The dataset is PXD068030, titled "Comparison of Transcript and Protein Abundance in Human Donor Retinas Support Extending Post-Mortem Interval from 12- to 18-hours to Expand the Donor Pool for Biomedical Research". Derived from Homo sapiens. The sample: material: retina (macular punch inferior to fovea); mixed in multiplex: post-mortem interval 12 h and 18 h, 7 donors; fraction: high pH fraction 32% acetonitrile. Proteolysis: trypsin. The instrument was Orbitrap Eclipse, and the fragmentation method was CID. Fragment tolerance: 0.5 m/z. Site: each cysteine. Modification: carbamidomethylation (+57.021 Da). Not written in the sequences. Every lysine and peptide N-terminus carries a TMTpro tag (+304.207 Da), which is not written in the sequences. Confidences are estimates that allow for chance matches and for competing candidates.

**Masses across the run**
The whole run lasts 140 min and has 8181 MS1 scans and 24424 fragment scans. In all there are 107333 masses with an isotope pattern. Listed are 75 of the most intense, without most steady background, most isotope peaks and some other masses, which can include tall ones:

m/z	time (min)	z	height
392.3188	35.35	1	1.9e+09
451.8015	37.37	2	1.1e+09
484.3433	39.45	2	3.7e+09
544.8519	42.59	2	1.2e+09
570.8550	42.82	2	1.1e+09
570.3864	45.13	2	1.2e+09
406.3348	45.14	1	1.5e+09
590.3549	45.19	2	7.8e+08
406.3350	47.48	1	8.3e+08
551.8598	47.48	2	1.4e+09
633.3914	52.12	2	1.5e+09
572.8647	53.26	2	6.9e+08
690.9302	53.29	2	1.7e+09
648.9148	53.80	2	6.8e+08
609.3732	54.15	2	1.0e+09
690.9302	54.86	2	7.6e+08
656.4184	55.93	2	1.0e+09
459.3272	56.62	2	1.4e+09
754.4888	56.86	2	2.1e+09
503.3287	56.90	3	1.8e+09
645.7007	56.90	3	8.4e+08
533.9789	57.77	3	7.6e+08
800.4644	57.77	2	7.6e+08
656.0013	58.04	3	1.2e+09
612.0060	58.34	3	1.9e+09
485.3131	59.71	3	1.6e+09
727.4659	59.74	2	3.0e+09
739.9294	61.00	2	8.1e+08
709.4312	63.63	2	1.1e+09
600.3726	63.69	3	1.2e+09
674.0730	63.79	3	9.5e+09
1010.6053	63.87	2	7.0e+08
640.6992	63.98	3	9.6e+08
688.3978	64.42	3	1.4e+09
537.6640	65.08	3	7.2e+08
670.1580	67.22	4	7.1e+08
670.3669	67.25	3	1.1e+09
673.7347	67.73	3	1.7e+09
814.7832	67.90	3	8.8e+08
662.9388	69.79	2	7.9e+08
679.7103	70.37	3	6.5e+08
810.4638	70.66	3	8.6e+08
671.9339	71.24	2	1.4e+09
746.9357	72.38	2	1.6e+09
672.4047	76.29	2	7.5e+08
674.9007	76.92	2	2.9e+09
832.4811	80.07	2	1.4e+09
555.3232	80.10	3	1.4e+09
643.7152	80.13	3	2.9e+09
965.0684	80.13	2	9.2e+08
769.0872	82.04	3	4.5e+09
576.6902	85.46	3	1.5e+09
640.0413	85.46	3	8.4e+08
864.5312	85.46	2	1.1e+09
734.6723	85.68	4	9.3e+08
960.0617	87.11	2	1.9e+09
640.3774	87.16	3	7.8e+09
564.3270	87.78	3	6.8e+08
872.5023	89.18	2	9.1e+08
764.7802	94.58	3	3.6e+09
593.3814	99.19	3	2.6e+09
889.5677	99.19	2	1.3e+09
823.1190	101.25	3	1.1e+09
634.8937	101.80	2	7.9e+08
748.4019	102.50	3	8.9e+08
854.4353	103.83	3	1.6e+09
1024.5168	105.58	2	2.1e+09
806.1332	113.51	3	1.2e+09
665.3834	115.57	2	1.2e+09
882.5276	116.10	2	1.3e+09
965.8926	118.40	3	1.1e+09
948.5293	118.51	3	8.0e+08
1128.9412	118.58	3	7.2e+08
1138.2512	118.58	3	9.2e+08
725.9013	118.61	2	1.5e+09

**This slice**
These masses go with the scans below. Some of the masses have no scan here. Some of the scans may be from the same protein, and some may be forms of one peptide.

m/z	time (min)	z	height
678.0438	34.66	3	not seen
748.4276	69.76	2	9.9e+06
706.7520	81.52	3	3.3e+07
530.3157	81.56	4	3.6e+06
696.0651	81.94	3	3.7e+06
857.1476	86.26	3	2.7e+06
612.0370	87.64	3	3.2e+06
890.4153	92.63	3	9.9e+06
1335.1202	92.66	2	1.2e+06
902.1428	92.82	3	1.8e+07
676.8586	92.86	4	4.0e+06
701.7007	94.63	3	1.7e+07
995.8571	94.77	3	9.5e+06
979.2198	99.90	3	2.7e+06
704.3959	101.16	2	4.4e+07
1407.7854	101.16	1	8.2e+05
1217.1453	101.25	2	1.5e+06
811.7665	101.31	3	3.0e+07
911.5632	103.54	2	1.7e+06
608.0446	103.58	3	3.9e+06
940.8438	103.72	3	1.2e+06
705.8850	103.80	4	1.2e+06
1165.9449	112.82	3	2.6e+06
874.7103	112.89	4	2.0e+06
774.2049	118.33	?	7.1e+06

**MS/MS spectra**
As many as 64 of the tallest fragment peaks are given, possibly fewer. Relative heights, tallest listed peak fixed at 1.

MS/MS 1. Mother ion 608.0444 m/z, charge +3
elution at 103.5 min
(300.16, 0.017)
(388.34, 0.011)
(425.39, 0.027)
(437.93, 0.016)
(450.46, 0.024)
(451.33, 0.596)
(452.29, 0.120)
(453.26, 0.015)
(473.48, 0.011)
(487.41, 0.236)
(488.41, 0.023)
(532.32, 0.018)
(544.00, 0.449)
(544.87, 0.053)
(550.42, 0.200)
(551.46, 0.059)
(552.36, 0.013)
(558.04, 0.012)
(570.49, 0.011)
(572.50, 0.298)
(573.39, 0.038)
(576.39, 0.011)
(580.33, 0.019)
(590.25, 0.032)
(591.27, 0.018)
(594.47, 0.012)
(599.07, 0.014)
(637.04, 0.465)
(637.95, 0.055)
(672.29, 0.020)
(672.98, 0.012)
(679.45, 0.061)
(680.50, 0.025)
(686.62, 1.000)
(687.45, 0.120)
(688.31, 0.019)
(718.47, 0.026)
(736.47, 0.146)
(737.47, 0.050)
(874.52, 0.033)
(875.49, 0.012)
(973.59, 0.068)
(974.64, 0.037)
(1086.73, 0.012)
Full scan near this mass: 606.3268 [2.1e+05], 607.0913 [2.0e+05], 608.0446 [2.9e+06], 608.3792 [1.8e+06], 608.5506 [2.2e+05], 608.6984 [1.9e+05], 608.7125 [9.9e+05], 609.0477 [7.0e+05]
Candidate peptides:
* LDILDVLGEVK (99%)
Source protein: Adenylosuccinate synthetase isozyme 1 (ADSS1, Q8N142)
Ion assignments:
y5++ 425.39
y1 451.33
y1 M+1 452.29
b6++ 487.41
b7++ 544.00
y2 550.42
y2 M+1 551.46
b8++ 572.50
b9++ 637.04
y3 679.45
y3 M+1 680.50
b10++ 686.62
y4-H2O 718.47
y4 736.47
y4 M+1 737.47
b5 874.52
b5 M+1 875.49
b6 973.59
b6 M+1 974.64
b7 1086.73

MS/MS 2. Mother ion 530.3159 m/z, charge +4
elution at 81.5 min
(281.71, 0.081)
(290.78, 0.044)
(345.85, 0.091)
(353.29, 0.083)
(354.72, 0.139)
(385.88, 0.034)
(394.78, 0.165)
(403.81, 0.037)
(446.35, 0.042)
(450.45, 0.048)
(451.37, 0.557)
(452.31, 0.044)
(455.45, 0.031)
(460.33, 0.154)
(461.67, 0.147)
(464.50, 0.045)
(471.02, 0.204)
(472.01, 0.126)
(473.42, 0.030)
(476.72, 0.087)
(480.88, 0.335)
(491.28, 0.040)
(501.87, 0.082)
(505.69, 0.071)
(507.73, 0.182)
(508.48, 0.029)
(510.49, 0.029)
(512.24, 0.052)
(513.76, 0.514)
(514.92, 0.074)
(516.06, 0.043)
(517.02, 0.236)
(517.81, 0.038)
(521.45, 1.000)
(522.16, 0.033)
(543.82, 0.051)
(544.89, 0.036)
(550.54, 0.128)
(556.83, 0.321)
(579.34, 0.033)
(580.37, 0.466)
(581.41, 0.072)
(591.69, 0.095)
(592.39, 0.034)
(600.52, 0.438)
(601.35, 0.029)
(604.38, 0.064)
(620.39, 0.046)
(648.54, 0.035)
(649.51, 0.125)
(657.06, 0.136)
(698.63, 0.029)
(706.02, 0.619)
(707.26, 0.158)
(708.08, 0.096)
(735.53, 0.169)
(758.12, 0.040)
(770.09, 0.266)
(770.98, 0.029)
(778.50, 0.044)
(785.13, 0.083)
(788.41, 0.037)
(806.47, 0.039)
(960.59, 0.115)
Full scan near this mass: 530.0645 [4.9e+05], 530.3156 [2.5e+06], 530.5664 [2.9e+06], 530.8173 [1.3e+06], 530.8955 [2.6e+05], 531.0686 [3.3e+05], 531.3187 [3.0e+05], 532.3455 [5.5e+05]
Candidate peptides:
* GELTTLIHQLQEK (99%)
Source protein: Kinectin (KTN1, Q86UP2)
Ion assignments:
y3++ 354.72
y1 451.37
y1 M+1 452.31
b6++ 460.33
b2 491.28
b7++ 517.02
y2 580.37
y2 M+1 581.41
y7++ 600.52
b3 604.38
b9++ 649.51
y8++ 657.06
b10++ 706.02
y10++ 758.12
b11++ 770.09
b5-H2O 788.41
b5 806.47

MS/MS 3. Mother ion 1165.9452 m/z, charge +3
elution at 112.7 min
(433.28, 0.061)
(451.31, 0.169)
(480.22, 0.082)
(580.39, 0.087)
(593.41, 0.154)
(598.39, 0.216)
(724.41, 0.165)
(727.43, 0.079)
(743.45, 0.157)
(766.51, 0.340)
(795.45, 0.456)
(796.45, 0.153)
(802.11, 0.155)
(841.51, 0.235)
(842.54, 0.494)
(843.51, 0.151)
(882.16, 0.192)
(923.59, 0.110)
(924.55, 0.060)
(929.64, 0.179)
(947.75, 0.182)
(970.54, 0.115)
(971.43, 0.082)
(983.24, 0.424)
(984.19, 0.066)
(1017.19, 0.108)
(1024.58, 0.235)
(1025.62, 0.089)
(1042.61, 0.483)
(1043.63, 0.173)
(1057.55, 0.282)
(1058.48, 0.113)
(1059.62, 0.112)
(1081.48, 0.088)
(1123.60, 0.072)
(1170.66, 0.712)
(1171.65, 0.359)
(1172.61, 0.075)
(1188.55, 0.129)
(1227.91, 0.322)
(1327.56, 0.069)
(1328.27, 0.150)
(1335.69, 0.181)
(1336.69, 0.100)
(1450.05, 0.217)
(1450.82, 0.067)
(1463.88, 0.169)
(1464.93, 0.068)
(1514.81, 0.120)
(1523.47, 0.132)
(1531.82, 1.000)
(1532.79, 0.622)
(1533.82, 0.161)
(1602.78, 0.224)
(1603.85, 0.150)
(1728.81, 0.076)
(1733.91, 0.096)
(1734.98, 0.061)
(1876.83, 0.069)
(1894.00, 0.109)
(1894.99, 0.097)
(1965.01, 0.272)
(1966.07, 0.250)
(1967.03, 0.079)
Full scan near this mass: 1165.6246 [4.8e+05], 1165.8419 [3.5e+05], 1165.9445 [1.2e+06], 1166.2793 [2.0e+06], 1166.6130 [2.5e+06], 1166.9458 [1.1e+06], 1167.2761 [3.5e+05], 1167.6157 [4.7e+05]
Candidate peptides:
* QFYVSIQPPVGELMAPVFMSENEFK (99%)
Source protein: AP-3 complex subunit beta-2 (AP3B2, Q13367)
Ion assignments:
y1 451.31
b2 580.39
y2 598.39
y3 727.43
b3 743.45
y10++ 766.51
y11++ 802.11
y4 841.51
b4 842.54
b4 M+1 843.51
b13++ 882.16
b5 929.64
b14++ 947.75
y5 970.54
y5 M+1 971.43
b15++ 983.24
y15++ 1017.19
b6-H2O 1024.58
b6 1042.61
b6 M+1 1043.63
y6 1057.55
y6 M+1 1058.48
b17++ 1081.48
b7 1170.66
b7 M+1 1171.65
y7 1188.55
y19++ 1227.91
y21++ 1327.56
y8 1335.69
y8 M+1 1336.69
b23++ or y23-H2O++ 1450.05
b10 1463.88
b10 M+1 1464.93
b24++ or y24-H2O++ 1523.47
y10 1531.82
y10 M+1 1532.79
y11 1602.78
y11 M+1 1603.85
y12 1733.91
y12 M+1 1734.98
b14 1894.00
b14 M+1 1894.99
b15 1965.01
b15 M+1 1966.07

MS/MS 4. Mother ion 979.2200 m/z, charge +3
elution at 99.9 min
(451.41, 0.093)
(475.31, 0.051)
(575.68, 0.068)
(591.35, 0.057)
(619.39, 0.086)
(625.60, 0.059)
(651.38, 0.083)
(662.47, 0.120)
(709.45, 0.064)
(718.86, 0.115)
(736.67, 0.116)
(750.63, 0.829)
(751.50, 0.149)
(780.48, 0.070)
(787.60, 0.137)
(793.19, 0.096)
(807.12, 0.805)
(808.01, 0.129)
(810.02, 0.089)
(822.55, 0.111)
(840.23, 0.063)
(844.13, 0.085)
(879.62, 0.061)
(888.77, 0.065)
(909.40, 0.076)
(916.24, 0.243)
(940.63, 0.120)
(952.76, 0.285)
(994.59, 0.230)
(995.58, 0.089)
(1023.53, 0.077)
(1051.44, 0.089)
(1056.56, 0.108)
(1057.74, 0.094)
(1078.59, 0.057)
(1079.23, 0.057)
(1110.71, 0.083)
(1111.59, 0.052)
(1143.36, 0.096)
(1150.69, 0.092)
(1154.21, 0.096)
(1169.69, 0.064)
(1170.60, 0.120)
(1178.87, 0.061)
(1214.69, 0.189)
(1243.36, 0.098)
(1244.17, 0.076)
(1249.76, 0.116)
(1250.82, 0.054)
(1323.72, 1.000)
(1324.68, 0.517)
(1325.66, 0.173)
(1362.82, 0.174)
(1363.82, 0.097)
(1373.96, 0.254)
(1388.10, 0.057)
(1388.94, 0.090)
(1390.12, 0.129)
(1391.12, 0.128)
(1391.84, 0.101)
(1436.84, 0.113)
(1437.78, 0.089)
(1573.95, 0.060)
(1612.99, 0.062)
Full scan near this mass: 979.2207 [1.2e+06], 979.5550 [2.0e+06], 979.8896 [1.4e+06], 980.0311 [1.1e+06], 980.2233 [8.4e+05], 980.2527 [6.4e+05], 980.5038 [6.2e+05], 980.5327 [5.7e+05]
Candidate peptides:
* AVSFIGN[Deamidated]GVVIHLPGLFEEAEK (98%)
Source protein: Adenylosuccinate synthetase isozyme 1 (ADSS1, Q8N142)
Ion assignments:
y1 451.41
b2 475.31
y3 651.38
y9++ 662.47
b4 709.45
y10++ 718.86
b12++ 750.63
y4 780.48
y11++ 787.60
b13++ 807.12
b5 822.55
y12++ 844.13
b6 879.62
y5 909.40
b16++ 940.63
b7 994.59
b7 M+1 995.58
a8 1023.53
y6 1056.56
b18++ 1078.59
b19++ 1143.36
b9 1150.69
y7 1169.69
b21++ 1243.36
b10 1249.76
b10 M+1 1250.82
y9 1323.72
y9 M+1 1324.68
b11 1362.82
b11 M+1 1363.82
y10 1436.84
y10 M+1 1437.78
y11 1573.95
b13 1612.99

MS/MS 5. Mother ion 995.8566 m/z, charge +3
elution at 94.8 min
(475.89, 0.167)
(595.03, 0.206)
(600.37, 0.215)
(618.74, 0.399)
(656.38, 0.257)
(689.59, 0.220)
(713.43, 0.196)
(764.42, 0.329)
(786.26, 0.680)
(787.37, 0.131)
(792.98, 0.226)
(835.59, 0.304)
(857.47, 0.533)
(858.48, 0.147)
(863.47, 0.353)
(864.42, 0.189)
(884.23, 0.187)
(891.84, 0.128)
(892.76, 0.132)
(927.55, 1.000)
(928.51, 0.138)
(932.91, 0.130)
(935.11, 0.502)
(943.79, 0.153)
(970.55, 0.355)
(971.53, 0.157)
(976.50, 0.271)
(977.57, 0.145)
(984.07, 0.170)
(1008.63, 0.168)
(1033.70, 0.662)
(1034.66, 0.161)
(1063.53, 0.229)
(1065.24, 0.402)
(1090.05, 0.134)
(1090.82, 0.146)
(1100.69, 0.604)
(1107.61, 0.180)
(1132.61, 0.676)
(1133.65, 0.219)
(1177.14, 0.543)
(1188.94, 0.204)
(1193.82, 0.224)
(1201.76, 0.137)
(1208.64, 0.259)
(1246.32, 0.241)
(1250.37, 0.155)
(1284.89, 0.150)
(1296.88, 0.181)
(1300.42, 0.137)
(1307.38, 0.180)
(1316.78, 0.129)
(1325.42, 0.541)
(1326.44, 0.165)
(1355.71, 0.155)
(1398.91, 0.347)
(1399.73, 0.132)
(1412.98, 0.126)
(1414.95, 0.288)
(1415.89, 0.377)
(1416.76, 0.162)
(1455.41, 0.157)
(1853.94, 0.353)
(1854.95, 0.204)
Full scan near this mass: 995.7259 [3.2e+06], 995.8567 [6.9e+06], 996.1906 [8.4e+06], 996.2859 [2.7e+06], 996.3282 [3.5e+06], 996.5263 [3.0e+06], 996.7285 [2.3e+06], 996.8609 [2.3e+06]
Candidate peptides:
* LGCEVLGVS[Dehydrated]VDSQFTHLAWINTPR (80%)
* LGCEVLGVSVDS[Dehydrated]QFTHLAWINTPR (5%)
These differ only in where the modification sits.
Source protein: Peroxiredoxin-2 (PRDX2, P32119)
Ion assignments (top candidate):
y5 600.37
y16+++ 618.74
b4 764.42
y13++ or y6 786.26
y7 857.47
y7 M+1 858.48
b5 863.47
b5 M+1 864.42
y16++ 927.55
y8 970.55
y8 M+1 971.53
b6 976.50
b6 M+1 977.57
b16++ 1008.63
b7 1033.70
b7 M+1 1034.66
b17++ 1065.24
b18++ 1100.69
y9 1107.61
b8 1132.61
b8 M+1 1133.65
b19++ 1193.82
b9 1201.76
y10 1208.64
b20++ 1250.37
y23++ 1284.89
b21++ 1307.38
y11 1355.71
b11 1415.89
b11 M+1 1416.76
y16 1853.94
y16 M+1 1854.95

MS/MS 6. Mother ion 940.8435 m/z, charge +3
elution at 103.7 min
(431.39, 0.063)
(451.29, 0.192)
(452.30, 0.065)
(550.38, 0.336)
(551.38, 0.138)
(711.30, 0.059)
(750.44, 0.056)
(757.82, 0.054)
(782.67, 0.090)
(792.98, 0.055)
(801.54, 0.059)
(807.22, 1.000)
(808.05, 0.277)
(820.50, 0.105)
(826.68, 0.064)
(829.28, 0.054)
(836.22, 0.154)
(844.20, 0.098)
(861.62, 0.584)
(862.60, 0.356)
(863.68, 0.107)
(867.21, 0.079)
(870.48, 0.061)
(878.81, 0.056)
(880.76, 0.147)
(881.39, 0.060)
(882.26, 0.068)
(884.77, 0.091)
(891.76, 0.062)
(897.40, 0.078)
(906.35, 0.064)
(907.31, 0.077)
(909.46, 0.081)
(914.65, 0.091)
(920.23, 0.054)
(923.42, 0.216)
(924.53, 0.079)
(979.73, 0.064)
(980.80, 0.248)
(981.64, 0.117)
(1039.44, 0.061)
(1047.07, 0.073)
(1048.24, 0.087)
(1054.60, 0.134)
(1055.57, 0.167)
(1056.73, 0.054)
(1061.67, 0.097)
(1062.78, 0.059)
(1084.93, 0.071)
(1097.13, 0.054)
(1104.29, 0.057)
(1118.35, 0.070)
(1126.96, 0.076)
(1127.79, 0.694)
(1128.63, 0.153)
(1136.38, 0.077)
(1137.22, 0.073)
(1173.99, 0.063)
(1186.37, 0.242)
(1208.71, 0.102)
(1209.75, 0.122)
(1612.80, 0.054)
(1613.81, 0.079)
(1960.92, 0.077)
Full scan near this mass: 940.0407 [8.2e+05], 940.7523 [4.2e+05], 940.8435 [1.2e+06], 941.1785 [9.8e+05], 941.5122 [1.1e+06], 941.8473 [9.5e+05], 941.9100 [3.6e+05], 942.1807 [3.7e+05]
Candidate peptides:
* FVCMLVTEDNVFEAPTIVK (99%)
Source protein: CD166 antigen (ALCAM, Q13740)
Ion assignments:
y5++ 431.39
y1 451.29
b1 452.30
y2 550.38
b11++ 807.22
y5 861.62
y5 M+1 862.60
b12++ 880.76
y6-H2O 914.65
b14++ 980.80
b6 1054.60
y16++ 1055.57
y7 1061.67
y7 M+1 1062.78
b17++ 1136.38
y8 1208.71
b11 1612.80

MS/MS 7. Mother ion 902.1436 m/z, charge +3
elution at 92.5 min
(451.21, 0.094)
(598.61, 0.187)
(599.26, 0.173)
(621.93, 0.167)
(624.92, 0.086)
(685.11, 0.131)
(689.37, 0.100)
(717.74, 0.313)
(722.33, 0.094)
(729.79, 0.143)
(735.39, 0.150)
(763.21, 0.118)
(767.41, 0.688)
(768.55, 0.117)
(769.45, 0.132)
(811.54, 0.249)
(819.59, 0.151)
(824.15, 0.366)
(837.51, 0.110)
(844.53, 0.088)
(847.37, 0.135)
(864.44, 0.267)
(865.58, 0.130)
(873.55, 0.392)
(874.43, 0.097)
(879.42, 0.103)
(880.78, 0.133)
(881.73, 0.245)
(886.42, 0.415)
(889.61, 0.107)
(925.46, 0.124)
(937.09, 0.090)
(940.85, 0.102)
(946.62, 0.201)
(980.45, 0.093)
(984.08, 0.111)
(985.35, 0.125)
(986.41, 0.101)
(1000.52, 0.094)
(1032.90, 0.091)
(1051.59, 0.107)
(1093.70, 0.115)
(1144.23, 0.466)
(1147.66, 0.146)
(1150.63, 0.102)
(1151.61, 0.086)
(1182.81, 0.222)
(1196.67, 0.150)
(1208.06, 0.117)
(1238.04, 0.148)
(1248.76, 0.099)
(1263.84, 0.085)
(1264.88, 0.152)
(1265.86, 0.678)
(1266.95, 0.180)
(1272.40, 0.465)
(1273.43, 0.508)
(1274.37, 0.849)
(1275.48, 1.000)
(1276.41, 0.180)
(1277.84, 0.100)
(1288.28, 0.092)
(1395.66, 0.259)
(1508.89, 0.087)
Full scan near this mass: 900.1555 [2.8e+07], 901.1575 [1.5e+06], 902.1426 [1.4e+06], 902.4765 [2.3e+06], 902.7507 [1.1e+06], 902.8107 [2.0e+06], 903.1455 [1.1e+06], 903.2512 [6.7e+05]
Candidate peptides:
* LTSEEFNAIFTFYDKDR (99%)
Source protein: Calretinin (CALB2, P22676)
Ion assignments:
b8++ 599.26
y7++ 624.92
y3 722.33
b4 735.39
y16+++ 763.21
y4 837.51
y11++ 847.37
b5 864.44
b5 M+1 865.58
b13-H2O++ 925.46
y13++ 985.35
y5 1000.52
y15++ 1093.70
y16++ 1144.23
y6 1147.66
b8 1196.67
b15++ 1208.06
y7 1248.76
b16++ 1265.86
y8 1395.66
y9 1508.89

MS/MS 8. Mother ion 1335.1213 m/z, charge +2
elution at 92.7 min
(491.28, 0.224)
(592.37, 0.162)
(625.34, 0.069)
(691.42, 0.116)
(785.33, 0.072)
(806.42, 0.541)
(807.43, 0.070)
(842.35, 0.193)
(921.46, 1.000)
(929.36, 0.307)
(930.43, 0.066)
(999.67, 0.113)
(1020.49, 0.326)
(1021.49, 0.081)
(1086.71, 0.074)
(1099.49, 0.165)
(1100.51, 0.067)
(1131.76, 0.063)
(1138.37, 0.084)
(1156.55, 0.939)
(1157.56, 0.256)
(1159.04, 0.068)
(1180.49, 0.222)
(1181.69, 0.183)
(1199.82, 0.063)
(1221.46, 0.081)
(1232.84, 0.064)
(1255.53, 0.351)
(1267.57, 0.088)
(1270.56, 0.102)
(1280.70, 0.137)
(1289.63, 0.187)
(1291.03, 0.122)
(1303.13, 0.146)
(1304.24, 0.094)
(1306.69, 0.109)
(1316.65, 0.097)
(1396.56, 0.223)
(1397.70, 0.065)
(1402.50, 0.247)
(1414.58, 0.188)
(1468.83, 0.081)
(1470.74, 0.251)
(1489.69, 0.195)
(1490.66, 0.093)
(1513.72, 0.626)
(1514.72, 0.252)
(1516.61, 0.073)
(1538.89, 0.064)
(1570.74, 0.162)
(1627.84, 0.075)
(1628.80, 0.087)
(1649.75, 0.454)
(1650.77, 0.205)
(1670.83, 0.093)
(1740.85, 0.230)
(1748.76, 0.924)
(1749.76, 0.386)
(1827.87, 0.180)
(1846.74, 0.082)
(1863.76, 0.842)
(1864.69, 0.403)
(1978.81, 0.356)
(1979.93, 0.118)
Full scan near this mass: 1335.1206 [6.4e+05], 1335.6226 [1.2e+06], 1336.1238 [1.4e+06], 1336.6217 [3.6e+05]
Candidate peptides:
* WTVDDVCSFVGGLSGCGEYTR (99%)
Source protein: Sterile alpha motif domain-containing protein 11 (SAMD11, Q96NU1)
Ion assignments:
b1 491.28
b2 592.37
y5 625.34
b3 691.42
y6 785.33
b4 806.42
b4 M+1 807.43
y7 842.35
b5 921.46
y8 929.36
y8 M+1 930.43
b6 1020.49
b6 M+1 1021.49
y10 1099.49
y10 M+1 1100.51
y11 1156.55
y11 M+1 1157.56
b7 1180.49
b7 M+1 1181.69
y12 1255.53
b8 1267.57
b9-H2O 1396.56
b9-H2O M+1 1397.70
y13 1402.50
b9 1414.58
y14 1489.69
y14 M+1 1490.66
b10 1513.72
b10 M+1 1514.72
b11 1570.74
b12 1627.84
b12 M+1 1628.80
y15 1649.75
y15 M+1 1650.77
b13 1740.85
y16 1748.76
y16 M+1 1749.76
b14 1827.87
y17-NH3 1846.74
y17 1863.76
y17 M+1 1864.69
y18 1978.81
y18 M+1 1979.93

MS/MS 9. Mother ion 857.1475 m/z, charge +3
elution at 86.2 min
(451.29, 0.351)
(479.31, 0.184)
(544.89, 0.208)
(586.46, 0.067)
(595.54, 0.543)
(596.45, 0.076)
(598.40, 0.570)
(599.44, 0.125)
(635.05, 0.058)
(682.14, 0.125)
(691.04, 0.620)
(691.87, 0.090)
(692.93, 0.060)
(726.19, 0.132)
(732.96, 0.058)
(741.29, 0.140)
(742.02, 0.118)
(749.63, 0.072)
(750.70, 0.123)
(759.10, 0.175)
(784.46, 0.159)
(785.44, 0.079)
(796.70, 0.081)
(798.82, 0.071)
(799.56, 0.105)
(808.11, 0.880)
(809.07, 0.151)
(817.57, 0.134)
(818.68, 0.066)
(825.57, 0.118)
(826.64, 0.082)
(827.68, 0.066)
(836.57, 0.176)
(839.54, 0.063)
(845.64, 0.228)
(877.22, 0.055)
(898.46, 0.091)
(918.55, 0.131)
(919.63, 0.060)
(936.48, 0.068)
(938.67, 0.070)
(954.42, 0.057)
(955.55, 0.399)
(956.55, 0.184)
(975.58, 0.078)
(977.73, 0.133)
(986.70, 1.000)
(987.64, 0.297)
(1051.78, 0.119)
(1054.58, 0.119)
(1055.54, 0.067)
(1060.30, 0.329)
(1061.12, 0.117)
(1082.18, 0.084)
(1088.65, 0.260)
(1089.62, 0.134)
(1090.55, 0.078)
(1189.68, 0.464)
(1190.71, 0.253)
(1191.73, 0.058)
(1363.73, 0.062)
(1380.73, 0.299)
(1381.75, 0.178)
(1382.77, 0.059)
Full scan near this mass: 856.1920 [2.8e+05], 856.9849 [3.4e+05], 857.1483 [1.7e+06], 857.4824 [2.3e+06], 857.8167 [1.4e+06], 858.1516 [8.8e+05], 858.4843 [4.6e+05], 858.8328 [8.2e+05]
Candidate peptides:
* ELAQATGLTPTQVGNWFK (99%)
Source protein: Homeobox protein SIX6 (SIX6, O95475) (or a close relative)
Ion assignments:
y1 451.29
b9-H2O++ 586.46
b9++ 595.54
y2 598.40
y2 M+1 599.44
b10-H2O++ 635.05
y9++ 691.04
y10++ 741.29
b12-H2O++ 749.63
y3 784.46
y3 M+1 785.44
b13++ 808.11
b5 or y12-H2O++ 817.57
b14++ 836.57
y13++ 877.22
y4 898.46
b6 918.55
b6 M+1 919.63
y5 955.55
y5 M+1 956.55
b7 975.58
b16-H2O++ 977.73
b16++ 986.70
y6 1054.58
y6 M+1 1055.54
b17++ 1060.30
b8 1088.65
b8 M+1 1089.62
b9 1189.68
b9 M+1 1190.71
y9-NH3 1363.73
y9 1380.73
y9 M+1 1381.75

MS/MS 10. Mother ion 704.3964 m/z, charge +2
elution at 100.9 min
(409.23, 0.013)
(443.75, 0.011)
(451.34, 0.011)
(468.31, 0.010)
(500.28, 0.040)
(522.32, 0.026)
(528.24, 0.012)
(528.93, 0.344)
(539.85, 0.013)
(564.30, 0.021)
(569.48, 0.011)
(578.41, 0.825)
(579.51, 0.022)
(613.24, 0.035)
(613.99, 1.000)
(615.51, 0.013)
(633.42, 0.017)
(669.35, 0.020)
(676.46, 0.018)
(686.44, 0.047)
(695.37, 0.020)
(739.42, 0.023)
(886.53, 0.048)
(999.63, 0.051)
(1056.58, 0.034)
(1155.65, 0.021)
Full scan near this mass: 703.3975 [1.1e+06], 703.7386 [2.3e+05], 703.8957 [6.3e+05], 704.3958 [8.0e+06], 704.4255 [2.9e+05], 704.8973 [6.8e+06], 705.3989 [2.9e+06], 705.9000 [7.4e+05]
Candidate peptides:
* YSALFLGVAY (90%)
Source protein: ATP synthase F(0) complex subunit e, mitochondrial (ATP5ME, P56385)
Ion assignments:
y4 409.23
b1 468.31
y5 522.32
precursor-H2O++ 695.37
b4 739.42
b5 886.53
b6 999.63
b7 1056.58
b8 1155.65

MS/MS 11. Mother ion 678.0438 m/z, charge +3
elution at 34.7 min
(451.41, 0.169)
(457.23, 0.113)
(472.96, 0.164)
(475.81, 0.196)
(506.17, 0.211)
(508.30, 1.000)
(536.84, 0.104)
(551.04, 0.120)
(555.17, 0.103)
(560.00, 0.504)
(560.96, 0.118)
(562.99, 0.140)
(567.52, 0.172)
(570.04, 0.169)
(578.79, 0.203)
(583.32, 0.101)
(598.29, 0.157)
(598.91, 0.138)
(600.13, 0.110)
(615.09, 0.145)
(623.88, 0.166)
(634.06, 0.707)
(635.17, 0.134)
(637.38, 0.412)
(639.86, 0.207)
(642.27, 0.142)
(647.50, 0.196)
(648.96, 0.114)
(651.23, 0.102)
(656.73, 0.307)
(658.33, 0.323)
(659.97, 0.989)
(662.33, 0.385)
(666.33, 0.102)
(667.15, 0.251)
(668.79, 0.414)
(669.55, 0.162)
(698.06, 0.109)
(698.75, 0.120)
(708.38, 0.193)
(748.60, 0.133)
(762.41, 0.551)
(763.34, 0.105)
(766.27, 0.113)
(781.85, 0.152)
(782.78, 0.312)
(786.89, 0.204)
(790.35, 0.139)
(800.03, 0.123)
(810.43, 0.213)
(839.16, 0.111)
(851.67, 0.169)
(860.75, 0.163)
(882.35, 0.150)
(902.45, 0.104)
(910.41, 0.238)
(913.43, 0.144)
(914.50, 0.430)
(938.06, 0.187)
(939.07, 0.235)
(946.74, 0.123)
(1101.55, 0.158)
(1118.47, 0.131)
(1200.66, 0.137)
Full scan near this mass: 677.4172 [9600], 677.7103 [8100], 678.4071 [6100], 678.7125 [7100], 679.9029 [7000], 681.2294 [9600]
Candidate peptides:
* GPTPGQAPAGGAGAEGK picked at isotope +1 (99%)
Source protein: Sterile alpha motif domain-containing protein 11 (SAMD11, Q96NU1)
Ion assignments:
y1 451.41
y8++ 475.81
y2 508.30
y10++ 560.00
b10++ 570.04
b11++ 598.29
b12++ 634.06
y3 637.38
b13++ 662.33
b14++ 698.06
y4 708.38
b15++ 762.41
y15++ 786.89
b7 913.43
y10 1118.47

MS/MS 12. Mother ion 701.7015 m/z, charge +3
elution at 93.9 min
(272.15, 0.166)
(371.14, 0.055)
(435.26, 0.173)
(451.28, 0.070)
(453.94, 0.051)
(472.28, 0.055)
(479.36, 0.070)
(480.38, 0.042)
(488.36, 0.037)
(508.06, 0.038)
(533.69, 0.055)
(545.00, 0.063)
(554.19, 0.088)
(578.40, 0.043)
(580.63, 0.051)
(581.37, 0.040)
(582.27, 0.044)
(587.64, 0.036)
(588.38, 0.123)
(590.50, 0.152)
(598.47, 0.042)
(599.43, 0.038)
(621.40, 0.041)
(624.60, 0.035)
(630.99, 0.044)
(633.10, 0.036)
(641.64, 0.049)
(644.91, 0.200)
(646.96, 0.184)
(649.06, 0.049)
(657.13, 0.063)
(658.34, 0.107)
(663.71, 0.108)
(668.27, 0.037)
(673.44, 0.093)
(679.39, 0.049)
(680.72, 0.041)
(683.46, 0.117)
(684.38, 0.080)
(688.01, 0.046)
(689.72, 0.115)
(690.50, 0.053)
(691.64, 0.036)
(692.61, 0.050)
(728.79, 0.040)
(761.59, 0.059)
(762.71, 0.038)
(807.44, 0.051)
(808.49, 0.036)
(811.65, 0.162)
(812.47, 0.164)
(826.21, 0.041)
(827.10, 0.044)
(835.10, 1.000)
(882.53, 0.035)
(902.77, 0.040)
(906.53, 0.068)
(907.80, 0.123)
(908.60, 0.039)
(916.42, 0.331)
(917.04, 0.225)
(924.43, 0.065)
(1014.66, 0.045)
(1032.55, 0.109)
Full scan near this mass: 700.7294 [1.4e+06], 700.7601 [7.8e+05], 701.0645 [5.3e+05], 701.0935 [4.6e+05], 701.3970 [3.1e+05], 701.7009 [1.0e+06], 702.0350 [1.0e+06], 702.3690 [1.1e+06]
Candidate peptides:
* SGTASVVCLLN[Deamidated]NFYPR (60%)
* SGTASVVCLLNN[Deamidated]FYPR (40%)
These differ only in where the modification sits.
Source protein: Immunoglobulin kappa constant (IGKC, P01834) (or a close relative)
Ion assignments (top candidate):
y2 272.15
y3 435.26
y4 582.27
b9++ 590.50
b4 621.40
b10++ 646.96
b6 807.44
b13++ 835.10
b7 906.53
b14++ 916.42
y7 924.43

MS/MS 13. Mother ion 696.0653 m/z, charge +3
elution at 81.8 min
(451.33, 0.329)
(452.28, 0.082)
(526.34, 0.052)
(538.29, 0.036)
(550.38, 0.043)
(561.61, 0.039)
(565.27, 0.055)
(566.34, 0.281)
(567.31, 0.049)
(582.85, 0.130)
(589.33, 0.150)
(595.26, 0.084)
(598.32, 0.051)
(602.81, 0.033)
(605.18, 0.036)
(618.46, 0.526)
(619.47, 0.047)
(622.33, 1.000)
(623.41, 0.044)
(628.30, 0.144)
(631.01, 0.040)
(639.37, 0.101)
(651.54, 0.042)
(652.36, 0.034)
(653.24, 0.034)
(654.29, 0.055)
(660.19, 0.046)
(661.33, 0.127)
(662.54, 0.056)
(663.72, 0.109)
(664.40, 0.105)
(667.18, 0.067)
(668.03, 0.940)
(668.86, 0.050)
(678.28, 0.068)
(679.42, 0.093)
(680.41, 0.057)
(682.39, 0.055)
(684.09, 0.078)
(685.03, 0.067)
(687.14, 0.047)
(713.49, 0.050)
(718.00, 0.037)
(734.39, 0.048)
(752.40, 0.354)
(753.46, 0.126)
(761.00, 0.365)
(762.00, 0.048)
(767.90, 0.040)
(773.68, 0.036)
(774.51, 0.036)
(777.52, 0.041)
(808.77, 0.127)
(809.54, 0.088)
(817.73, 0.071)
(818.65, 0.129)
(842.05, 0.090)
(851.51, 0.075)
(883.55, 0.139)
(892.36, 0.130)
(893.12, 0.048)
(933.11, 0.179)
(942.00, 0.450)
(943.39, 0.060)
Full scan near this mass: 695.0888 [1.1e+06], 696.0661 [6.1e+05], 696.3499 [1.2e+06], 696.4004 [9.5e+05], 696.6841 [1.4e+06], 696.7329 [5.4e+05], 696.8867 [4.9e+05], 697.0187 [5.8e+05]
Candidate peptides:
* QTSGPLYLAVWDK (90%)
Source protein: Renalase (RNLS, Q5VYX0)
Ion assignments:
y1 451.33
y1 M+1 452.28
y2 566.34
y2 M+1 567.31
b8++ 582.85
b9++ 618.46
b4-NH3 661.33
b10++ 668.03
b4 678.28
y3 752.40
y3 M+1 753.46
b11++ 761.00
b12++ or y12-H2O++ 818.65
y4 851.51

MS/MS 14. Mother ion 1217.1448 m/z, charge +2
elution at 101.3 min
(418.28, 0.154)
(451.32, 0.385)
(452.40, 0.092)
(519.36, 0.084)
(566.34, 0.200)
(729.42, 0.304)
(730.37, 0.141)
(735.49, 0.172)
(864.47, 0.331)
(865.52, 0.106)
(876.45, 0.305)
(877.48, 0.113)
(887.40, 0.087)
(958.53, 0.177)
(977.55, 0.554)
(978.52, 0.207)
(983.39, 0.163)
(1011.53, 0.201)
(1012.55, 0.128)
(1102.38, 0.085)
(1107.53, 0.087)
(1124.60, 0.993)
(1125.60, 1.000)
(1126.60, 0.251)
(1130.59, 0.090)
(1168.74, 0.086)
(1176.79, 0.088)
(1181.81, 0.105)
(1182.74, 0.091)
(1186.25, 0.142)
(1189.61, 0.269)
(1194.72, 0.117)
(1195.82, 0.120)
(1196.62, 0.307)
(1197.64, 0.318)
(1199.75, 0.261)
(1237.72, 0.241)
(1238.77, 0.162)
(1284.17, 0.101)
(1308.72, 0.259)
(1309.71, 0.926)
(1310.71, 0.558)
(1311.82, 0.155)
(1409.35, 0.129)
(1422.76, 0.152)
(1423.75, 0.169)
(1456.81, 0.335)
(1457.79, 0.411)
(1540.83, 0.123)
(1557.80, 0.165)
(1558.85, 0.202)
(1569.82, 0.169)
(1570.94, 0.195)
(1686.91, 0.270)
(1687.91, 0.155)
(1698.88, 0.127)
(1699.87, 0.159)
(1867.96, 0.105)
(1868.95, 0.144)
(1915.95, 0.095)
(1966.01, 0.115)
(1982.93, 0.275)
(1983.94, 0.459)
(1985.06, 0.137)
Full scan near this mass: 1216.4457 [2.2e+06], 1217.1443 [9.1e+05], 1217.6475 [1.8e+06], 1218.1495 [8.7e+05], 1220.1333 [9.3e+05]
Compared with scan 7, this peptide measures about 271.13 Da lighter. Recurring here: that scan's b4, b5 and b8. Shifted by that mass: that scan's y3 to 451.32 (y1 here), y4 to 566.34 (y2 here), y5 to 729.42 (y3 here), y6 to 876.45 (y4 here), y7 to 977.55 (y5 here).
Candidate peptides:
* LTSEEFNAIFTFYDK (99%)
Source protein: Calretinin (CALB2, P22676)
Ion assignments:
b1 418.28
y1 451.32
y1 M+1 452.40
b2 519.36
y2 566.34
y3 729.42
y3 M+1 730.37
b4 735.49
b5 864.47
b5 M+1 865.52
y4 876.45
y4 M+1 877.48
y5 977.55
y5 M+1 978.52
b6 1011.53
b6 M+1 1012.55
b7-H2O 1107.53
y6 1124.60
b7 1125.60
b7 M+1 1126.60
b8 1196.62
y7 1237.72
y7 M+1 1238.77
y8 1308.72
b9 1309.71
b9 M+1 1310.71
y9 1422.76
y9 M+1 1423.75
b10 1456.81
b11-NH3 1540.83
b11 1557.80
y10 1569.82
y10 M+1 1570.94
b12-H2O 1686.91
y11 1698.88
y11 M+1 1699.87
b13 1867.96
b13 M+1 1868.95
b14-NH3 1966.01
b14 1982.93

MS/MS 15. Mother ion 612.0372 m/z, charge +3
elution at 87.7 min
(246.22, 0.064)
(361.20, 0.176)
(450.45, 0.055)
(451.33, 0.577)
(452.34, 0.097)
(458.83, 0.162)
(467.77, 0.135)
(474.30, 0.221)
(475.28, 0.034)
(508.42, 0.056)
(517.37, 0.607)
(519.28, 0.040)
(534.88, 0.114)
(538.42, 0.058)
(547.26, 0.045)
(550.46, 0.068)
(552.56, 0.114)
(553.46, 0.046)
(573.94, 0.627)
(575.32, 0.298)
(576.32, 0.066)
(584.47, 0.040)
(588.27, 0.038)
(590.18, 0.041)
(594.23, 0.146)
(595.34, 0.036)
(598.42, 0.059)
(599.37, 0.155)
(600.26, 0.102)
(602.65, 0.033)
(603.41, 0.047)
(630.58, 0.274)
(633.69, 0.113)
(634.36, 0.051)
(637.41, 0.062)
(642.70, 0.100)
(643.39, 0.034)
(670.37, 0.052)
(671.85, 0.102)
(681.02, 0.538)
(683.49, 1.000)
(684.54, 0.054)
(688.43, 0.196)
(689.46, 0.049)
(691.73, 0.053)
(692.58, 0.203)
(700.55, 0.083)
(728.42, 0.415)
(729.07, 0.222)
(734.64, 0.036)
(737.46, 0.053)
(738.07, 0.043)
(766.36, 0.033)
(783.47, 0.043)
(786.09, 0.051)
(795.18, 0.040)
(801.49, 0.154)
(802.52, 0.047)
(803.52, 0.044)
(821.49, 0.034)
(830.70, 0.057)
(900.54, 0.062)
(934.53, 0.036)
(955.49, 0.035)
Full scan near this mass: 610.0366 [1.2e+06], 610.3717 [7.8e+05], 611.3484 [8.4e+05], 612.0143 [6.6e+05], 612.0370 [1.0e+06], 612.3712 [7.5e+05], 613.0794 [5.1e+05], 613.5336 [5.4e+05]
Candidate peptides:
* TLTGGSLVLLTLDAR (99%)
Source protein: AP-3 complex subunit beta-2 (AP3B2, Q13367)
Ion assignments:
y2 246.22
y3 361.20
b7-H2O++ 458.83
b7++ 467.77
y4 474.30
y4 M+1 475.28
b8++ 517.37
b2 519.28
b9++ 573.94
y5 575.32
y5 M+1 576.32
b10++ 630.58
y6-H2O 670.37
b11-H2O++ 671.85
b11++ 681.02
y6 688.43
y6 M+1 689.46
b12-H2O++ 728.42
b12++ 737.46
y7-H2O 783.47
y7 801.49
y7 M+1 802.52
b6 821.49
y8 900.54
b7 934.53

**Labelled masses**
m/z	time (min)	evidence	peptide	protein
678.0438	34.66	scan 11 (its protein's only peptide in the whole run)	GPTPGQAPAGGAGAEGK picked at isotope +1	SAMD11 (rests on one peptide)
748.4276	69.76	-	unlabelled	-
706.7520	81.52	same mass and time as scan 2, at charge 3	GELTTLIHQLQEK	KTN1
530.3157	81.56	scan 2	GELTTLIHQLQEK	KTN1
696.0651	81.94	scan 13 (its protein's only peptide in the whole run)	QTSGPLYLAVWDK	RNLS (rests on one peptide)
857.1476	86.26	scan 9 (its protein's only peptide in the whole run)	ELAQATGLTPTQVGNWFK	SIX6 (or a close relative) (rests on one peptide)
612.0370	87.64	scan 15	TLTGGSLVLLTLDAR	AP3B2
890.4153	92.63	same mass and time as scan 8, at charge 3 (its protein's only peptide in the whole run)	WTVDDVCSFVGGLSGCGEYTR	SAMD11 (rests on one peptide)
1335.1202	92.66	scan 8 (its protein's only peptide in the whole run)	WTVDDVCSFVGGLSGCGEYTR	SAMD11 (rests on one peptide)
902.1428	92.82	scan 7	LTSEEFNAIFTFYDKDR	CALB2
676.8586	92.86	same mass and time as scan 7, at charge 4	LTSEEFNAIFTFYDKDR	CALB2
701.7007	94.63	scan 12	SGTASVVCLLN[Deamidated]NFYPR (site uncertain)	IGKC (or a close relative)
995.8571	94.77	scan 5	LGCEVLGVS[Dehydrated]VDSQFTHLAWINTPR (site uncertain)	PRDX2
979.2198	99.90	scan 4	AVSFIGN[Deamidated]GVVIHLPGLFEEAEK	ADSS1
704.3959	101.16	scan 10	YSALFLGVAY	ATP5ME
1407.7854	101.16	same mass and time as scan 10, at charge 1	YSALFLGVAY	ATP5ME
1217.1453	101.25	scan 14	LTSEEFNAIFTFYDK	CALB2
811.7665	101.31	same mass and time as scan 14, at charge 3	LTSEEFNAIFTFYDK	CALB2
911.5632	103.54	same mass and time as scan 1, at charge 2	LDILDVLGEVK	ADSS1
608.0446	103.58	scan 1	LDILDVLGEVK	ADSS1
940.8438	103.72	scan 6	FVCMLVTEDNVFEAPTIVK	ALCAM
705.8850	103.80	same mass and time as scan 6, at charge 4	FVCMLVTEDNVFEAPTIVK	ALCAM
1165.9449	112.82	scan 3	QFYVSIQPPVGELMAPVFMSENEFK	AP3B2
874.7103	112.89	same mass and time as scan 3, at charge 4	QFYVSIQPPVGELMAPVFMSENEFK	AP3B2
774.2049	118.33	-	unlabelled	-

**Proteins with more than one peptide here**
- Scans 1 and 4: 2 peptides of Adenylosuccinate synthetase isozyme 1 (ADSS1, Q8N142). These scans cover residues 94-115 and 364-374 of its 457 residues.
- Scans 3 and 15: 2 peptides of AP-3 complex subunit beta-2 (AP3B2, Q13367). These scans cover residues 959-983 and 1038-1052 of its 1082 residues.
- Scans 7 and 14: 2 peptides of Calretinin (CALB2, P22676). These scans cover residues 195-211 of its 271 residues.
- Scans 8 and 11: 2 peptides of Sterile alpha motif domain-containing protein 11 (SAMD11, Q96NU1). These scans cover residues 483-499 and 543-563 of its 681 residues.